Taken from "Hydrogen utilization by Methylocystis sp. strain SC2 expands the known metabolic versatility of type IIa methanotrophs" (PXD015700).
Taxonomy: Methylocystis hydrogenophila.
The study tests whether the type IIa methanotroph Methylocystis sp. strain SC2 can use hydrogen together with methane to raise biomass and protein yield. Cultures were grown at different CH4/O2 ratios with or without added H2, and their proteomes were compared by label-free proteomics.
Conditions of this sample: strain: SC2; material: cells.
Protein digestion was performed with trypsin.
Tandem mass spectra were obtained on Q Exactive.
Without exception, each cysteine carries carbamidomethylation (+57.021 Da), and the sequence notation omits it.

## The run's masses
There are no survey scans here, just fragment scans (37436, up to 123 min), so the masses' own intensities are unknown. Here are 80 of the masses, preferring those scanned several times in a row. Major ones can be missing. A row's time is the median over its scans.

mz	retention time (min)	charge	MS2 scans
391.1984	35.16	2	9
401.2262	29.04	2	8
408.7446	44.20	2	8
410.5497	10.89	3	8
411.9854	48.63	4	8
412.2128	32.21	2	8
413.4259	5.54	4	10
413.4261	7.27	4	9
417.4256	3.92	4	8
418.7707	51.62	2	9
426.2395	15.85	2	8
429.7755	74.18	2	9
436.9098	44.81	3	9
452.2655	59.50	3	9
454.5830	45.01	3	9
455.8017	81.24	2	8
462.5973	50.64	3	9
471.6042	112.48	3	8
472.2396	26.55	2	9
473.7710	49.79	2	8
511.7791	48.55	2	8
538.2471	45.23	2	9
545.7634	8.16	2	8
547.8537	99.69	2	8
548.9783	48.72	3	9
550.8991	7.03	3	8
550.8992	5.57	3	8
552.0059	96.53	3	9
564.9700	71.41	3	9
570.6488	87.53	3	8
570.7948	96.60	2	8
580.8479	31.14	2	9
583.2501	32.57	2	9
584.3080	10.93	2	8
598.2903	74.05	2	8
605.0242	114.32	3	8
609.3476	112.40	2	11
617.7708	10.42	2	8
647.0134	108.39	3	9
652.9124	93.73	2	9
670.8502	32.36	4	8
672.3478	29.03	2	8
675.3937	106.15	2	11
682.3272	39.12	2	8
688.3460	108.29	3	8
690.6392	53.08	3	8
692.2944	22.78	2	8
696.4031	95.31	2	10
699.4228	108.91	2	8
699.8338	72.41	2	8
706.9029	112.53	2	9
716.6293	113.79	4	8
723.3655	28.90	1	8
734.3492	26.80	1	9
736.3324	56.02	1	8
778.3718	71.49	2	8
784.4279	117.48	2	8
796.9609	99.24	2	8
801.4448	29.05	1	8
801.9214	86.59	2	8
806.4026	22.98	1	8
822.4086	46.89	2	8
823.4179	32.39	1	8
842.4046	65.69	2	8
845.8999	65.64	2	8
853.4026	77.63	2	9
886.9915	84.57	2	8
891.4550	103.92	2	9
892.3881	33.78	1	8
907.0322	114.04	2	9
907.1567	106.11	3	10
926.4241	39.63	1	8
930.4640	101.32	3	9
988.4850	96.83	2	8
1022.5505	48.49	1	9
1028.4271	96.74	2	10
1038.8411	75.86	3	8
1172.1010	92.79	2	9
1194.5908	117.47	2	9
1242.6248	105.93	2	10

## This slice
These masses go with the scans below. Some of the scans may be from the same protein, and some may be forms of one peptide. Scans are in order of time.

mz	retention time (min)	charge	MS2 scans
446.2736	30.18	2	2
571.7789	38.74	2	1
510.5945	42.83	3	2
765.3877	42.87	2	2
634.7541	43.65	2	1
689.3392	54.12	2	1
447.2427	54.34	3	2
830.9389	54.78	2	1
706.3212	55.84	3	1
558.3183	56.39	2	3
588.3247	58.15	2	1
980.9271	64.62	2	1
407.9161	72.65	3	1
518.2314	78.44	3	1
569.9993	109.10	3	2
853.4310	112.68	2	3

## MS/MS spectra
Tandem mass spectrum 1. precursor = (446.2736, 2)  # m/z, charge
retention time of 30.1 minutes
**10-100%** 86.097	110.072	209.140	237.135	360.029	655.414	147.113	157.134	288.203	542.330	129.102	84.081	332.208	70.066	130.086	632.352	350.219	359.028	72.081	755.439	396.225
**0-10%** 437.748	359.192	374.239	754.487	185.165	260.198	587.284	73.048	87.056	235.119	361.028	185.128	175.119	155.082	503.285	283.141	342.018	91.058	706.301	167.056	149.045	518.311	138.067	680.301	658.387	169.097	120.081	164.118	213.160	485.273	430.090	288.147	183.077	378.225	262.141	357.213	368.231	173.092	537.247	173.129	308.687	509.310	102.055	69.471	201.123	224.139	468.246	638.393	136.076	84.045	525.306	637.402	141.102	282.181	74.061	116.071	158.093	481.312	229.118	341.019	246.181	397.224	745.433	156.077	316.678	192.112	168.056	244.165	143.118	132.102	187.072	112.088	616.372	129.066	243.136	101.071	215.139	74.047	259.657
Top hit: HVLPANLK [very strong]
From: D-alanine--D-alanine ligase (ddl, A0A3G8M4P1, Methylocystis rosea)
Explained peaks:
m/z 70.07: immonium P
m/z 72.08: immonium V
m/z 84.08: immonium K-NH3
m/z 86.10: immonium L/I
m/z 87.06: immonium N
m/z 110.07: immonium H
m/z 129.10: y1-H2O
m/z 130.09: y1-NH3
m/z 141.10: internal-PA-CO
m/z 147.11: y1
m/z 169.10: internal-PA
m/z 185.17: internal-VL-CO
m/z 209.14: a2
m/z 213.16: internal-VL
m/z 224.14: b4++
m/z 237.14: b2
m/z 259.66: b5++
m/z 260.20: y2
m/z 282.18: internal-LPA
m/z 283.14: internal-PAN
m/z 316.68: b6++
m/z 332.21: b3-H2O
m/z 350.22: b3
m/z 357.21: y3-NH3
m/z 374.24: y3
m/z 396.23: internal-LPAN
m/z 518.31: b5
m/z 525.31: y5-NH3
m/z 542.33: y5
m/z 632.35: b6
m/z 638.39: y6-NH3
m/z 655.41: y6
m/z 745.43: b7
m/z 754.49: y7

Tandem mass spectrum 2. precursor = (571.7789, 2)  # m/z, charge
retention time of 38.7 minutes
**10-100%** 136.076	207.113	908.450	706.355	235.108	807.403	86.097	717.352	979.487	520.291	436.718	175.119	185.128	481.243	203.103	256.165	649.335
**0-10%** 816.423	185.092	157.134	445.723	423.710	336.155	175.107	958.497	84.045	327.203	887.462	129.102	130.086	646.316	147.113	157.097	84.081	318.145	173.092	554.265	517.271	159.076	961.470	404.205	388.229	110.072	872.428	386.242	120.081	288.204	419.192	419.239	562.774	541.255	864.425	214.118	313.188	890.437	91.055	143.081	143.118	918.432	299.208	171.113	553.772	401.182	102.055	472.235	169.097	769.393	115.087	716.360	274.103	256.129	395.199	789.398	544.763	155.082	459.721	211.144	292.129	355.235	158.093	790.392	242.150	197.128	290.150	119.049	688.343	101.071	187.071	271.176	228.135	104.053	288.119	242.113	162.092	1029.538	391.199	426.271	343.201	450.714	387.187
Top hit: YATTGETMLR [very strong]
From: Amidophosphoribosyltransferase (purF, A0A3G8M302, Methylocystis rosea)
Explained peaks:
m/z 84.05: immonium E-H2O
m/z 86.10: immonium L/I
m/z 102.06: immonium E
m/z 104.05: immonium M
m/z 136.08: immonium Y
m/z 155.08: internal-AT-H2O
m/z 158.09: y1-NH3
m/z 159.08: internal-TG
m/z 173.09: internal-AT
m/z 175.11: internal-TT-CO
m/z 175.12: y1
m/z 185.09: internal-TT-H2O
m/z 187.07: internal-GE
m/z 203.10: internal-TT
m/z 207.11: a2
m/z 235.11: b2
m/z 271.18: y2-NH3
m/z 288.12: internal-TGE
m/z 288.20: y2
m/z 318.15: b3-H2O
m/z 336.16: b3
m/z 395.20: y7-H2O++
m/z 404.21: y7++
m/z 419.19: b4-H2O
m/z 419.24: y3
m/z 445.72: y8-H2O++
m/z 481.24: y9-H2O++
m/z 520.29: y4
m/z 562.77: prec-H2O++
m/z 649.34: y5
m/z 688.34: y6-H2O
m/z 706.36: y6
m/z 789.40: y7-H2O
m/z 807.40: y7
m/z 890.44: y8-H2O
m/z 908.45: y8
m/z 961.47: y9-H2O
m/z 979.49: y9

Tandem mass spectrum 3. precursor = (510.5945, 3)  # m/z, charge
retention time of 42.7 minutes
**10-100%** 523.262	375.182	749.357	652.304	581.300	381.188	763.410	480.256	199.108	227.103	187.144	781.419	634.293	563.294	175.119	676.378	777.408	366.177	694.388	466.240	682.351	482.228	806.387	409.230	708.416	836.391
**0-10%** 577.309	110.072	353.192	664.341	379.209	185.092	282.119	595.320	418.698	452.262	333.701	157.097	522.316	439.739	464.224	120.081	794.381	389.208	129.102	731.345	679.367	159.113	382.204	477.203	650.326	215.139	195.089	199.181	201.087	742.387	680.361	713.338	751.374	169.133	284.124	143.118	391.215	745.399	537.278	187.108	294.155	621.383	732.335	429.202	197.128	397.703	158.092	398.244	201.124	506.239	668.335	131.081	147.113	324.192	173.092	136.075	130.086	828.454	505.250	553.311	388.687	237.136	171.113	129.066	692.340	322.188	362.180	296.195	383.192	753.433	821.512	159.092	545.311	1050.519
Top hit: VSGHVTISPEGSGFR [very strong]
From: Ribosome hibernation promoting factor (raiA, A0A3G8M7T4, Methylocystis rosea)
Explained peaks:
m/z 110.07: immonium H
m/z 120.08: immonium F
m/z 157.10: internal-SP-CO
m/z 158.09: y1-NH3
m/z 159.11: a2
m/z 175.12: y1
m/z 185.09: internal-SP
m/z 187.11: b2
m/z 187.14: internal-TI-CO
m/z 195.09: internal-GH
m/z 197.13: internal-TI-H2O
m/z 199.11: internal-PE-CO
m/z 201.12: internal-VT
m/z 215.14: internal-TI
m/z 227.10: internal-PE
m/z 237.14: internal-HV
m/z 282.12: internal-SGH
m/z 284.12: internal-PEG
m/z 294.16: internal-GHV
m/z 322.19: y2
m/z 353.19: a4
m/z 362.18: y3-NH3
m/z 366.18: y7-H2O++
m/z 375.18: y7++
m/z 379.21: y3
m/z 381.19: b4
m/z 382.20: b8-H2O++
m/z 391.22: b8++
m/z 418.70: y8++
m/z 439.74: b9++
m/z 452.26: a5
m/z 466.24: y4
m/z 480.26: b5
m/z 505.25: y5-H2O
m/z 506.24: y5-NH3
m/z 523.26: y5
m/z 553.31: a6
m/z 563.29: b6-H2O
m/z 581.30: b6
m/z 634.29: y6-H2O
m/z 652.30: y6
m/z 676.38: b7-H2O
m/z 694.39: b7
m/z 731.35: y7-H2O
m/z 732.34: y7-NH3
m/z 749.36: y7
m/z 763.41: b8-H2O
m/z 781.42: b8
m/z 836.39: y8
m/z 1050.52: y10

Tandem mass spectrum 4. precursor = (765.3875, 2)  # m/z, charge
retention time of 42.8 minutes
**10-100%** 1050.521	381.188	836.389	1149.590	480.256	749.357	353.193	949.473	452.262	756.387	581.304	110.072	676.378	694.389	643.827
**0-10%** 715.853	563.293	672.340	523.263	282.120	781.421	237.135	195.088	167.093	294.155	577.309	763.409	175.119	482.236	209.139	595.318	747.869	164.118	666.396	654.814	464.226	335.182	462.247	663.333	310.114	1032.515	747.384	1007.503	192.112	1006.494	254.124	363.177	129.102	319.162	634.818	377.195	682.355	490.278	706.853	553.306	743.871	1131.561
The same neutral mass as scan 3, in a different charge state and at about the same time. The peaks in common include scan 3's b6, b7, b8, y1, y5, y7, y8 and y10.
Top hit: VSGHVTISPEGSGFR [very strong]
From: Ribosome hibernation promoting factor (raiA, A0A3G8M7T4, Methylocystis rosea)
Explained peaks:
m/z 110.07: immonium H
m/z 167.09: internal-GH-CO
m/z 175.12: y1
m/z 195.09: internal-GH
m/z 209.14: internal-HV-CO
m/z 237.14: internal-HV
m/z 282.12: internal-SGH
m/z 294.16: internal-GHV
m/z 353.19: a4
m/z 363.18: b4-H2O
m/z 381.19: b4
m/z 452.26: a5
m/z 462.25: b5-H2O
m/z 480.26: b5
m/z 523.26: y5
m/z 553.31: a6
m/z 563.29: b6-H2O
m/z 581.30: b6
m/z 634.82: y12-H2O++
m/z 643.83: y12++
m/z 663.33: y13-H2O++
m/z 666.40: a7
m/z 672.34: y13++
m/z 676.38: b7-H2O
m/z 694.39: b7
m/z 706.85: y14-H2O++
m/z 715.85: y14++
m/z 749.36: y7
m/z 756.39: prec-H2O++
m/z 763.41: b8-H2O
m/z 781.42: b8
m/z 836.39: y8
m/z 949.47: y9
m/z 1032.52: y10-H2O
m/z 1050.52: y10
m/z 1149.59: y11

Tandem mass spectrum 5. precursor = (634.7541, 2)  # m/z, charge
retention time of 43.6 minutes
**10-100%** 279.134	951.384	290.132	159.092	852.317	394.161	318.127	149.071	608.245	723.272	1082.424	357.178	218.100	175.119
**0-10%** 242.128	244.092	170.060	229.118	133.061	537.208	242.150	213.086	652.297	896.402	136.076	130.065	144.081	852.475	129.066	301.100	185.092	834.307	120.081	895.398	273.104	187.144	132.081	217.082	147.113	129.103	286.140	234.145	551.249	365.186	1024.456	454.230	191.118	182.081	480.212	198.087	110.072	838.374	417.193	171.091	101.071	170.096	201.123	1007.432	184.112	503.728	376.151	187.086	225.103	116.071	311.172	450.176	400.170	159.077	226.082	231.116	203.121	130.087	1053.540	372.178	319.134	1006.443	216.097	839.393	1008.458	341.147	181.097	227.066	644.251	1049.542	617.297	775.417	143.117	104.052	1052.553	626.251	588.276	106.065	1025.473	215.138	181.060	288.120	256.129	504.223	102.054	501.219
Top hit: WMVEDASCDR [very strong]
From: D-alanine--D-alanine ligase (ddl, A0A3G8M4P1, Methylocystis rosea)
Explained peaks:
m/z 102.05: immonium E
m/z 104.05: immonium M
m/z 159.09: immonium W
m/z 175.12: y1
m/z 290.13: a2
m/z 318.13: b2
m/z 417.19: b3
m/z 450.18: y3
m/z 537.21: y4
m/z 608.25: y5
m/z 723.27: y6
m/z 834.31: y7-H2O
m/z 852.32: y7
m/z 951.38: y8
m/z 1082.42: y9
Probably co-isolated: DQQGWTADMSK (2+, m/z 633.77): y1 147.11, y2 234.15, b2 244.09, y3 365.19, y4 480.21, y5 551.25, y6 652.30, y7 838.37, y8 895.40

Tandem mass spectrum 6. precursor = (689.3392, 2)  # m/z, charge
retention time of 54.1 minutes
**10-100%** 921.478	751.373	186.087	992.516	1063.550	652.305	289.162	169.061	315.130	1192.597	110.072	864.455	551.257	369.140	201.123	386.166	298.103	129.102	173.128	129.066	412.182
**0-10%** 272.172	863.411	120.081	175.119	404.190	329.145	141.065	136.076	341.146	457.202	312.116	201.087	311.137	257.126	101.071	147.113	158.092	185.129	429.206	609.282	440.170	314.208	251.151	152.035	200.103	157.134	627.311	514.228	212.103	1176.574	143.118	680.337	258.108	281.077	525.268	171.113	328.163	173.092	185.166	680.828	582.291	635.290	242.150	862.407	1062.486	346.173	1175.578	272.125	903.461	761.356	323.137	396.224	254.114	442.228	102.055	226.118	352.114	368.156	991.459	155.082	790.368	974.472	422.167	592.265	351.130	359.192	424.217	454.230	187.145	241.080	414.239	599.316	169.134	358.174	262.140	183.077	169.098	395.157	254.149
Top hit: none found

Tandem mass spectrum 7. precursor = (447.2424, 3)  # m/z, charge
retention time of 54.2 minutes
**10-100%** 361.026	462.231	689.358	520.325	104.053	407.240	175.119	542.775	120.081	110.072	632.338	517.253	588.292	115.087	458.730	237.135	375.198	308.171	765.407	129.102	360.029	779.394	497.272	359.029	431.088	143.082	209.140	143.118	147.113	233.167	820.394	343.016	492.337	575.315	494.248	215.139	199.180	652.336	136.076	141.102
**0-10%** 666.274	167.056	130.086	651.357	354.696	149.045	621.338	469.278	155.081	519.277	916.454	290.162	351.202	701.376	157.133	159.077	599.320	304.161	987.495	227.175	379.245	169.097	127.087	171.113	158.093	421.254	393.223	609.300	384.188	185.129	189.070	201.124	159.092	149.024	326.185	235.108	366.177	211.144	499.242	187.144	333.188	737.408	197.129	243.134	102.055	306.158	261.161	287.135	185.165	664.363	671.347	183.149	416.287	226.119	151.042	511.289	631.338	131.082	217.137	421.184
Top hit: HVAVLMGGLSAER [very strong]
From: D-alanine--D-alanine ligase (ddl, A0A3G8M4P1, Methylocystis rosea)
Explained peaks:
m/z 102.06: immonium E
m/z 104.05: immonium M
m/z 110.07: immonium H
m/z 131.08: internal-SA-CO
m/z 143.12: internal-VA-CO
m/z 158.09: y1-NH3
m/z 159.08: internal-SA
m/z 171.11: internal-VA
m/z 175.12: y1
m/z 189.07: internal-MG
m/z 201.12: internal-LS
m/z 209.14: a2
m/z 237.14: b2
m/z 287.14: y2-NH3
m/z 290.16: b3-H2O
m/z 304.16: y2
m/z 308.17: b3
m/z 326.19: b6++
m/z 354.70: b7++
m/z 375.20: y3
m/z 379.25: a4
m/z 407.24: b4
m/z 458.73: y9-NH3++
m/z 462.23: y4
m/z 520.33: b5
m/z 575.32: y5
m/z 632.34: y6
m/z 671.35: y7-H2O
m/z 689.36: y7
m/z 737.41: a8
m/z 765.41: b8
m/z 820.39: y8
m/z 916.45: y9-NH3

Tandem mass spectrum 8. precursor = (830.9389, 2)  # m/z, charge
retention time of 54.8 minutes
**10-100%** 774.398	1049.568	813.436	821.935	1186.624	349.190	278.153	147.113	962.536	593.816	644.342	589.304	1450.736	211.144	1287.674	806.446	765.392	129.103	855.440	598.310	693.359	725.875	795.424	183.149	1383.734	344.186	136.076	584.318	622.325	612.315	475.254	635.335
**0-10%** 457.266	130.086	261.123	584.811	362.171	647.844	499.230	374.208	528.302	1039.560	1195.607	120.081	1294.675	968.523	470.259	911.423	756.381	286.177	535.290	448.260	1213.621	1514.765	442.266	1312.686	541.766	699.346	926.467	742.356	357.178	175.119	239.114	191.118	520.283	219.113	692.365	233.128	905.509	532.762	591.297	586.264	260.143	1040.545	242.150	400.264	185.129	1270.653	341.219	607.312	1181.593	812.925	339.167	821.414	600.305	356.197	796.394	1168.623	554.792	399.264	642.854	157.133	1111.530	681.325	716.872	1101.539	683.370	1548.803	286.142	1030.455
Top hit: IPYTHSGVLASSVAMK [very strong]
From: D-alanine--D-alanine ligase (ddl, A0A3G8M4P1, Methylocystis rosea)
Explained peaks:
m/z 129.10: y1-H2O
m/z 130.09: y1-NH3
m/z 136.08: immonium Y
m/z 147.11: y1
m/z 157.13: internal-LA-CO
m/z 183.15: a2
m/z 185.13: internal-LA
m/z 211.14: b2
m/z 239.11: internal-TH
m/z 260.14: y2-H2O
m/z 261.12: y2-NH3
m/z 278.15: y2
m/z 341.22: internal-GVLA
m/z 349.19: y3
m/z 356.20: b3-H2O
m/z 362.17: internal-PYT
m/z 374.21: b3
m/z 448.26: y4
m/z 475.25: b4
m/z 499.23: internal-PYTH
m/z 520.28: b10++
m/z 535.29: y5
m/z 554.79: b11-H2O++
m/z 584.32: a5
m/z 584.81: y12-H2O++
m/z 586.26: internal-PYTHS
m/z 593.82: y12++
m/z 598.31: b12-H2O++
m/z 607.31: b12++
m/z 612.32: b5
m/z 622.33: y6
m/z 635.34: y13-H2O++
m/z 644.34: y13++
m/z 647.84: b13-H2O++
m/z 683.37: b14-H2O++
m/z 692.37: b14++
m/z 693.36: y7
m/z 699.35: b6
m/z 716.87: y14-H2O++
m/z 725.88: y14++
m/z 765.39: y15-H2O++
m/z 774.40: y15++
m/z 806.45: y8
m/z 821.94: prec-H2O++
m/z 855.44: b8
m/z 905.51: y9
m/z 962.54: y10
m/z 968.52: b9
m/z 1039.56: b10
m/z 1049.57: y11
m/z 1168.62: y12-H2O
m/z 1186.62: y12
m/z 1195.61: b12-H2O
m/z 1213.62: b12
m/z 1270.65: y13-NH3
m/z 1287.67: y13
m/z 1294.68: b13-H2O
m/z 1312.69: b13
m/z 1383.73: b14
m/z 1450.74: y14
m/z 1514.77: b15

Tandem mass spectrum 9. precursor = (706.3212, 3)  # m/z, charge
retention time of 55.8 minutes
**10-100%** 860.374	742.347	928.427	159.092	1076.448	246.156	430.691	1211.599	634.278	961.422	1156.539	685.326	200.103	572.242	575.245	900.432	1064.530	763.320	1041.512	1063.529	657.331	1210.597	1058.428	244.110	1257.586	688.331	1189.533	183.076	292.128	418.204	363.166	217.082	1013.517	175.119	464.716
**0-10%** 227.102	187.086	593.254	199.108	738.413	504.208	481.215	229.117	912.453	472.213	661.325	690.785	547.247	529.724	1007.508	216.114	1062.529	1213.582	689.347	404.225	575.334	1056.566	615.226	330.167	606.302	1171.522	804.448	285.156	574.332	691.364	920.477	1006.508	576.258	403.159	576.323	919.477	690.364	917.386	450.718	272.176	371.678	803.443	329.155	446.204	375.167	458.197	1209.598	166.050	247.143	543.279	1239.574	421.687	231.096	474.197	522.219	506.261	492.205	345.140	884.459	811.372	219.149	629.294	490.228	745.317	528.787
Top hit: RGDENIGWIDTPESEGDAR [very strong]
From: Ribosome hibernation promoting factor (raiA, A0A3G8M7T4, Methylocystis rosea)
Explained peaks:
m/z 159.09: immonium W
m/z 175.12: y1
m/z 199.11: internal-TP
m/z 216.11: internal-GW-CO
m/z 217.08: internal-DT
m/z 227.10: internal-PE
m/z 229.12: internal-ID
m/z 244.11: internal-GW
m/z 246.16: y2
m/z 285.16: internal-NIG
m/z 329.16: b3
m/z 330.17: internal-IDT
m/z 363.17: b7-NH3++
m/z 371.68: b7++
m/z 418.20: y4
m/z 421.69: y8-H2O++
m/z 430.69: y8++
m/z 458.20: b4
m/z 464.72: b8++
m/z 472.21: y9-H2O++
m/z 481.22: y9++
m/z 529.72: y10-H2O++
m/z 547.25: y5
m/z 572.24: b5
m/z 615.23: internal-PESEGD
m/z 629.29: b11++
m/z 634.28: y6
m/z 657.33: a6
m/z 685.33: b6
m/z 742.35: b7
m/z 745.32: y7-H2O
m/z 763.32: y7
m/z 860.37: y8
m/z 900.43: a8
m/z 928.43: b8
m/z 961.42: y9
m/z 1013.52: a9
m/z 1041.51: b9
m/z 1076.45: y10
m/z 1156.54: b10
m/z 1171.52: y11-H2O
m/z 1189.53: y11
m/z 1239.57: b11-H2O
m/z 1257.59: b11

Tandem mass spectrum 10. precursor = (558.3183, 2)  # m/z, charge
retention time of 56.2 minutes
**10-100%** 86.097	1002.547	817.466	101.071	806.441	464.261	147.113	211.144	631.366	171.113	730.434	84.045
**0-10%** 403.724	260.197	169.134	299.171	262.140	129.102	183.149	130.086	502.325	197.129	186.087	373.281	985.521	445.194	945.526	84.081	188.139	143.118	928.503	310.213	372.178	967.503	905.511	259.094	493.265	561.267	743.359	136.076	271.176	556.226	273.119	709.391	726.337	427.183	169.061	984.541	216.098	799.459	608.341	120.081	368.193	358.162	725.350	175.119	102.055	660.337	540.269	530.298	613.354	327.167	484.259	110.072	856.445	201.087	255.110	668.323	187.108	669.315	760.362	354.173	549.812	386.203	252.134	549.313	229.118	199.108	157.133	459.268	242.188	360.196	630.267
Top hit: unidentified

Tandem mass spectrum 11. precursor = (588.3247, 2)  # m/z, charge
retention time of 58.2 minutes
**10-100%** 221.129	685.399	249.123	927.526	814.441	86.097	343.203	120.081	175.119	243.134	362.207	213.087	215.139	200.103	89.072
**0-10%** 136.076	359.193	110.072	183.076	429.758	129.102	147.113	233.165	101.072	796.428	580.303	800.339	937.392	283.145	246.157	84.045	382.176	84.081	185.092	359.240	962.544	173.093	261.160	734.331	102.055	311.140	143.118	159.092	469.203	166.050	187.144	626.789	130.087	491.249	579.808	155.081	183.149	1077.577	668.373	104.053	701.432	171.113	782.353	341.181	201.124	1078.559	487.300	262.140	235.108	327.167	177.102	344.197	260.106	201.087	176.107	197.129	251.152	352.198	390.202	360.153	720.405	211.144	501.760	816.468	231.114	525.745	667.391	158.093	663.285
Top hit: TFIEPTQIAR [very strong]
From: Amidophosphoribosyltransferase (purF, A0A3G8M302, Methylocystis rosea)
Explained peaks:
m/z 84.05: immonium E-H2O
m/z 86.10: immonium L/I
m/z 101.07: immonium Q
m/z 102.06: immonium E
m/z 120.08: immonium F
m/z 158.09: y1-NH3
m/z 175.12: y1
m/z 215.14: internal-IE-CO
m/z 221.13: a2
m/z 231.11: b2-H2O
m/z 233.17: internal-FI-CO
m/z 243.13: internal-IE
m/z 246.16: y2
m/z 249.12: b2
m/z 261.16: internal-FI
m/z 327.17: internal-PTQ
m/z 343.20: y6++
m/z 344.20: b3-H2O
m/z 359.24: y3
m/z 362.21: b3
m/z 390.20: internal-FIE
m/z 487.30: y4
m/z 491.25: b4
m/z 579.81: prec-NH3++
m/z 667.39: y6-H2O
m/z 668.37: y6-NH3
m/z 685.40: y6
m/z 796.43: y7-H2O
m/z 814.44: y7
m/z 927.53: y8

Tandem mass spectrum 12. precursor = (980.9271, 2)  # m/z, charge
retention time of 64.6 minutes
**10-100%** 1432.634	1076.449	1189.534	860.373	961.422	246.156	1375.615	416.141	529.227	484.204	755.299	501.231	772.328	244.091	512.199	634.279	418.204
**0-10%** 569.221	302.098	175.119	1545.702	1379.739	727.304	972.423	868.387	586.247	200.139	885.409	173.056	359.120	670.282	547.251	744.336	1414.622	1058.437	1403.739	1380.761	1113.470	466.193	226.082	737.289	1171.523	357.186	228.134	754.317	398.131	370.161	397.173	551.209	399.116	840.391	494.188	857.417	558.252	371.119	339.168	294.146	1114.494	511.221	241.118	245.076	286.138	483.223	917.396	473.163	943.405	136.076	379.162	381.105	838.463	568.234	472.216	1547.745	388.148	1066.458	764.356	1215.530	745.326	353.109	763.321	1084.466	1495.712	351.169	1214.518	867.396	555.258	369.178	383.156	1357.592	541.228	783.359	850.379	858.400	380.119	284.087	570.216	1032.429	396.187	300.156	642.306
Relative to scan 9, the neutral mass is about 156.10 Da lighter. Shared peaks include that scan's y4, y5, y6, y7, y8, y9, y10 and y11. Moved by the same mass: scan 9's b3 to 173.06 (b2 here), b4 to 302.10 (b3 here), b5 to 416.14 (b4 here), b6 to 529.23 (b5 here), b7 to 586.25 (b6 here).
Top hit: GDENIGWIDTPESEGDAR [very strong]
From: Ribosome hibernation promoting factor (raiA, A0A3G8M7T4, Methylocystis rosea)
Explained peaks:
m/z 173.06: b2
m/z 175.12: y1
m/z 200.14: internal-NI-CO
m/z 226.08: internal-EN-H2O
m/z 228.13: internal-NI
m/z 244.09: internal-EN
m/z 245.08: internal-DE
m/z 246.16: y2
m/z 284.09: b3-H2O
m/z 302.10: b3
m/z 359.12: internal-DEN
m/z 388.15: a4
m/z 398.13: b4-H2O
m/z 399.12: b4-NH3
m/z 416.14: b4
m/z 418.20: y4
m/z 472.22: internal-GWID
m/z 501.23: a5
m/z 512.20: b5-NH3
m/z 529.23: b5
m/z 547.25: y5
m/z 558.25: a6
m/z 568.23: b6-H2O
m/z 569.22: b6-NH3
m/z 586.25: b6
m/z 634.28: y6
m/z 744.34: a7
m/z 754.32: b7-H2O
m/z 755.30: b7-NH3
m/z 763.32: y7
m/z 764.36: y14-H2O++
m/z 772.33: b7
m/z 857.42: a8
m/z 860.37: y8
m/z 867.40: b8-H2O
m/z 868.39: b8-NH3
m/z 885.41: b8
m/z 943.41: y9-H2O
m/z 961.42: y9
m/z 972.42: prec-NH3++
m/z 1058.44: y10-H2O
m/z 1076.45: y10
m/z 1084.47: b10-NH3
m/z 1171.52: y11-H2O
m/z 1189.53: y11
m/z 1357.59: y12-H2O
m/z 1375.62: y12
m/z 1414.62: b13
m/z 1432.63: y13

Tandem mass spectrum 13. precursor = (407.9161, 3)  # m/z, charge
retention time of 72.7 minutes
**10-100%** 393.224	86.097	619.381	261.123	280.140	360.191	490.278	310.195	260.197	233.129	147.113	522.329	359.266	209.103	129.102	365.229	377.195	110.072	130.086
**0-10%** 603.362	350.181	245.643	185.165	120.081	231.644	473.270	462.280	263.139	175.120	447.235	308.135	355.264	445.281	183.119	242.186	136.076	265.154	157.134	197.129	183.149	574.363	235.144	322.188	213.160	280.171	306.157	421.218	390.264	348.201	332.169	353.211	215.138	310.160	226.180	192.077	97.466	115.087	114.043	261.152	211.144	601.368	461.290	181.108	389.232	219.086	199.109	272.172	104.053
Top hit: AHALPLPYVLK [very strong]
From: D-alanine--D-alanine ligase (ddl, A0A3G8M4P1, Methylocystis rosea)
Explained peaks:
m/z 86.10: immonium L/I
m/z 110.07: immonium H
m/z 129.10: y1-H2O
m/z 130.09: y1-NH3
m/z 136.08: immonium Y
m/z 147.11: y1
m/z 181.11: a2
m/z 183.15: internal-LP-CO
m/z 185.17: internal-VL-CO
m/z 209.10: b2
m/z 211.14: internal-LP
m/z 213.16: internal-VL
m/z 233.13: internal-PY-CO
m/z 235.14: internal-YV-CO
m/z 242.19: y2-H2O
m/z 245.64: b5++
m/z 260.20: y2
m/z 261.12: internal-PY
m/z 263.14: internal-YV
m/z 280.14: b3
m/z 310.20: y5++
m/z 322.19: internal-HAL
m/z 359.27: y3
m/z 360.19: internal-PYV
m/z 365.23: a4
m/z 393.22: b4
m/z 462.28: a5
m/z 490.28: b5
m/z 522.33: y4
m/z 603.36: b6
m/z 619.38: y5

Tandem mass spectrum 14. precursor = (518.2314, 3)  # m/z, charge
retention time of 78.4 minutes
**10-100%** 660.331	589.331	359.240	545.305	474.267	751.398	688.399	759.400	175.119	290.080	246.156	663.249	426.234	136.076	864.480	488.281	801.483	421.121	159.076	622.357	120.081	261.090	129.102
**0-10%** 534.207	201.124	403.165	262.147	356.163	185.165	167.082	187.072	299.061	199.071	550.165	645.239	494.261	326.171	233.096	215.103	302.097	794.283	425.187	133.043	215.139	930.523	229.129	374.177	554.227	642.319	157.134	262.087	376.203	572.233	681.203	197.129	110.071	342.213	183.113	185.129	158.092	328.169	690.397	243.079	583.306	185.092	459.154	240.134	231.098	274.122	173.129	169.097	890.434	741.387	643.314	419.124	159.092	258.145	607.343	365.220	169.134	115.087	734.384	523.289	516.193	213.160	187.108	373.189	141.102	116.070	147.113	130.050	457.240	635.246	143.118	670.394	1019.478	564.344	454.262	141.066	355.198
Top hit: unassigned

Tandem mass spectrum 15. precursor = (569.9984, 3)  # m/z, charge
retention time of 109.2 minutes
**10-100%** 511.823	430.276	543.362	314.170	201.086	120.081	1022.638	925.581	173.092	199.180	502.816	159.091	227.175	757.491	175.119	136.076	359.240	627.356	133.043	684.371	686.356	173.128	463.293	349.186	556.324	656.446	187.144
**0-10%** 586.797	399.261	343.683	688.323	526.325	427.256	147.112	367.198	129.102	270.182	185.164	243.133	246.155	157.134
Top hit: no peptide assigned

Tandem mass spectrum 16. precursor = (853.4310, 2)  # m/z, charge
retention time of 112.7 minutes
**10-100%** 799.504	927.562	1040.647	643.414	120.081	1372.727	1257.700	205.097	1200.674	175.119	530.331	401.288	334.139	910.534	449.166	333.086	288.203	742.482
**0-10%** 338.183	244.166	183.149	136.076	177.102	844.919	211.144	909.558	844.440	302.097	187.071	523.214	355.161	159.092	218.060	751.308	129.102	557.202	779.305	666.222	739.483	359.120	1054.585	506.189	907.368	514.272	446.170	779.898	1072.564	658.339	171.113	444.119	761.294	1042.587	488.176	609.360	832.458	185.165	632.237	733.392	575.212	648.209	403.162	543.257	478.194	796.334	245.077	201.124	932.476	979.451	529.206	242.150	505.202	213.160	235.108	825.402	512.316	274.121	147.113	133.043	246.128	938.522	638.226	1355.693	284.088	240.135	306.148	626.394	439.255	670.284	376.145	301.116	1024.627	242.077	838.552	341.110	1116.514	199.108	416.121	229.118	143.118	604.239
Top hit: FGEDGCIQGVLELLR [very strong]
From: a variant or close relative of D-alanine--D-alanine ligase (ddl, A0A3G8M4P1, Methylocystis rosea)
Explained peaks:
m/z 120.08: immonium F
m/z 133.04: immonium C(cam)
m/z 175.12: y1
m/z 177.10: a2
m/z 185.17: internal-VL-CO
m/z 187.07: internal-GE
m/z 205.10: b2
m/z 213.16: internal-VL
m/z 218.06: internal-GC
m/z 242.15: internal-IQ
m/z 245.08: internal-ED
m/z 246.13: internal-CI-CO
m/z 274.12: internal-CI
m/z 284.09: internal-GED-H2O
m/z 288.20: y2
m/z 302.10: internal-GED
m/z 306.15: a3
m/z 333.09: internal-DGC
m/z 334.14: b3
m/z 359.12: internal-GEDG
m/z 401.29: y3
m/z 446.17: internal-DGCI
m/z 449.17: b4
m/z 478.19: a5
m/z 488.18: b5-H2O
m/z 506.19: b5
m/z 512.32: y4-H2O
m/z 530.33: y4
m/z 626.39: y5-NH3
m/z 638.23: a6
m/z 643.41: y5
m/z 648.21: b6-H2O
m/z 666.22: b6
m/z 742.48: y6
m/z 751.31: a7
m/z 761.29: b7-H2O
m/z 779.31: b7
m/z 779.90: y14++
m/z 799.50: y7
m/z 844.92: prec-NH3++
m/z 907.37: b8
m/z 909.56: y8-H2O
m/z 910.53: y8-NH3
m/z 927.56: y8
m/z 1040.65: y9
m/z 1200.67: y10
m/z 1257.70: y11
m/z 1355.69: y12-NH3
m/z 1372.73: y12

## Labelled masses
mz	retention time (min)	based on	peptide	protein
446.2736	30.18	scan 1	HVLPANLK	ddl
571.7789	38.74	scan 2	YATTGETMLR	purF
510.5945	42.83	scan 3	VSGHVTISPEGSGFR	raiA
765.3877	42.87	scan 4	VSGHVTISPEGSGFR	raiA
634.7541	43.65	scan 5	WMVEDASCDR	ddl
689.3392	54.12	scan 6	unassigned	-
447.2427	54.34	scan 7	HVAVLMGGLSAER	ddl
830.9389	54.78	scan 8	IPYTHSGVLASSVAMK	ddl
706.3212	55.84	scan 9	RGDENIGWIDTPESEGDAR	raiA
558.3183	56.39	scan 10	unassigned	-
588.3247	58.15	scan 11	TFIEPTQIAR	purF
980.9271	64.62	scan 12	GDENIGWIDTPESEGDAR	raiA
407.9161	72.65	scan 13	AHALPLPYVLK	ddl
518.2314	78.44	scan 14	unassigned	-
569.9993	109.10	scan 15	unassigned	-
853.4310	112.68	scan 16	FGEDGCIQGVLELLR	a variant or close relative of ddl

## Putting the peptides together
- Scans 1, 5, 7, 8, 13 and 16: 6 peptides of D-alanine--D-alanine ligase (ddl, A0A3G8M4P1, Methylocystis rosea) or of its close relatives.
- Scans 2 and 11: 2 peptides of Amidophosphoribosyltransferase (purF, A0A3G8M302, Methylocystis rosea). These scans cover residues 104-113 and 342-351 of its 498 residues.
- Scans 3, 4, 9 and 12: 3 peptides of Ribosome hibernation promoting factor (raiA, A0A3G8M7T4, Methylocystis rosea). These scans cover residues 36-50 and 179-197 of its 197 residues.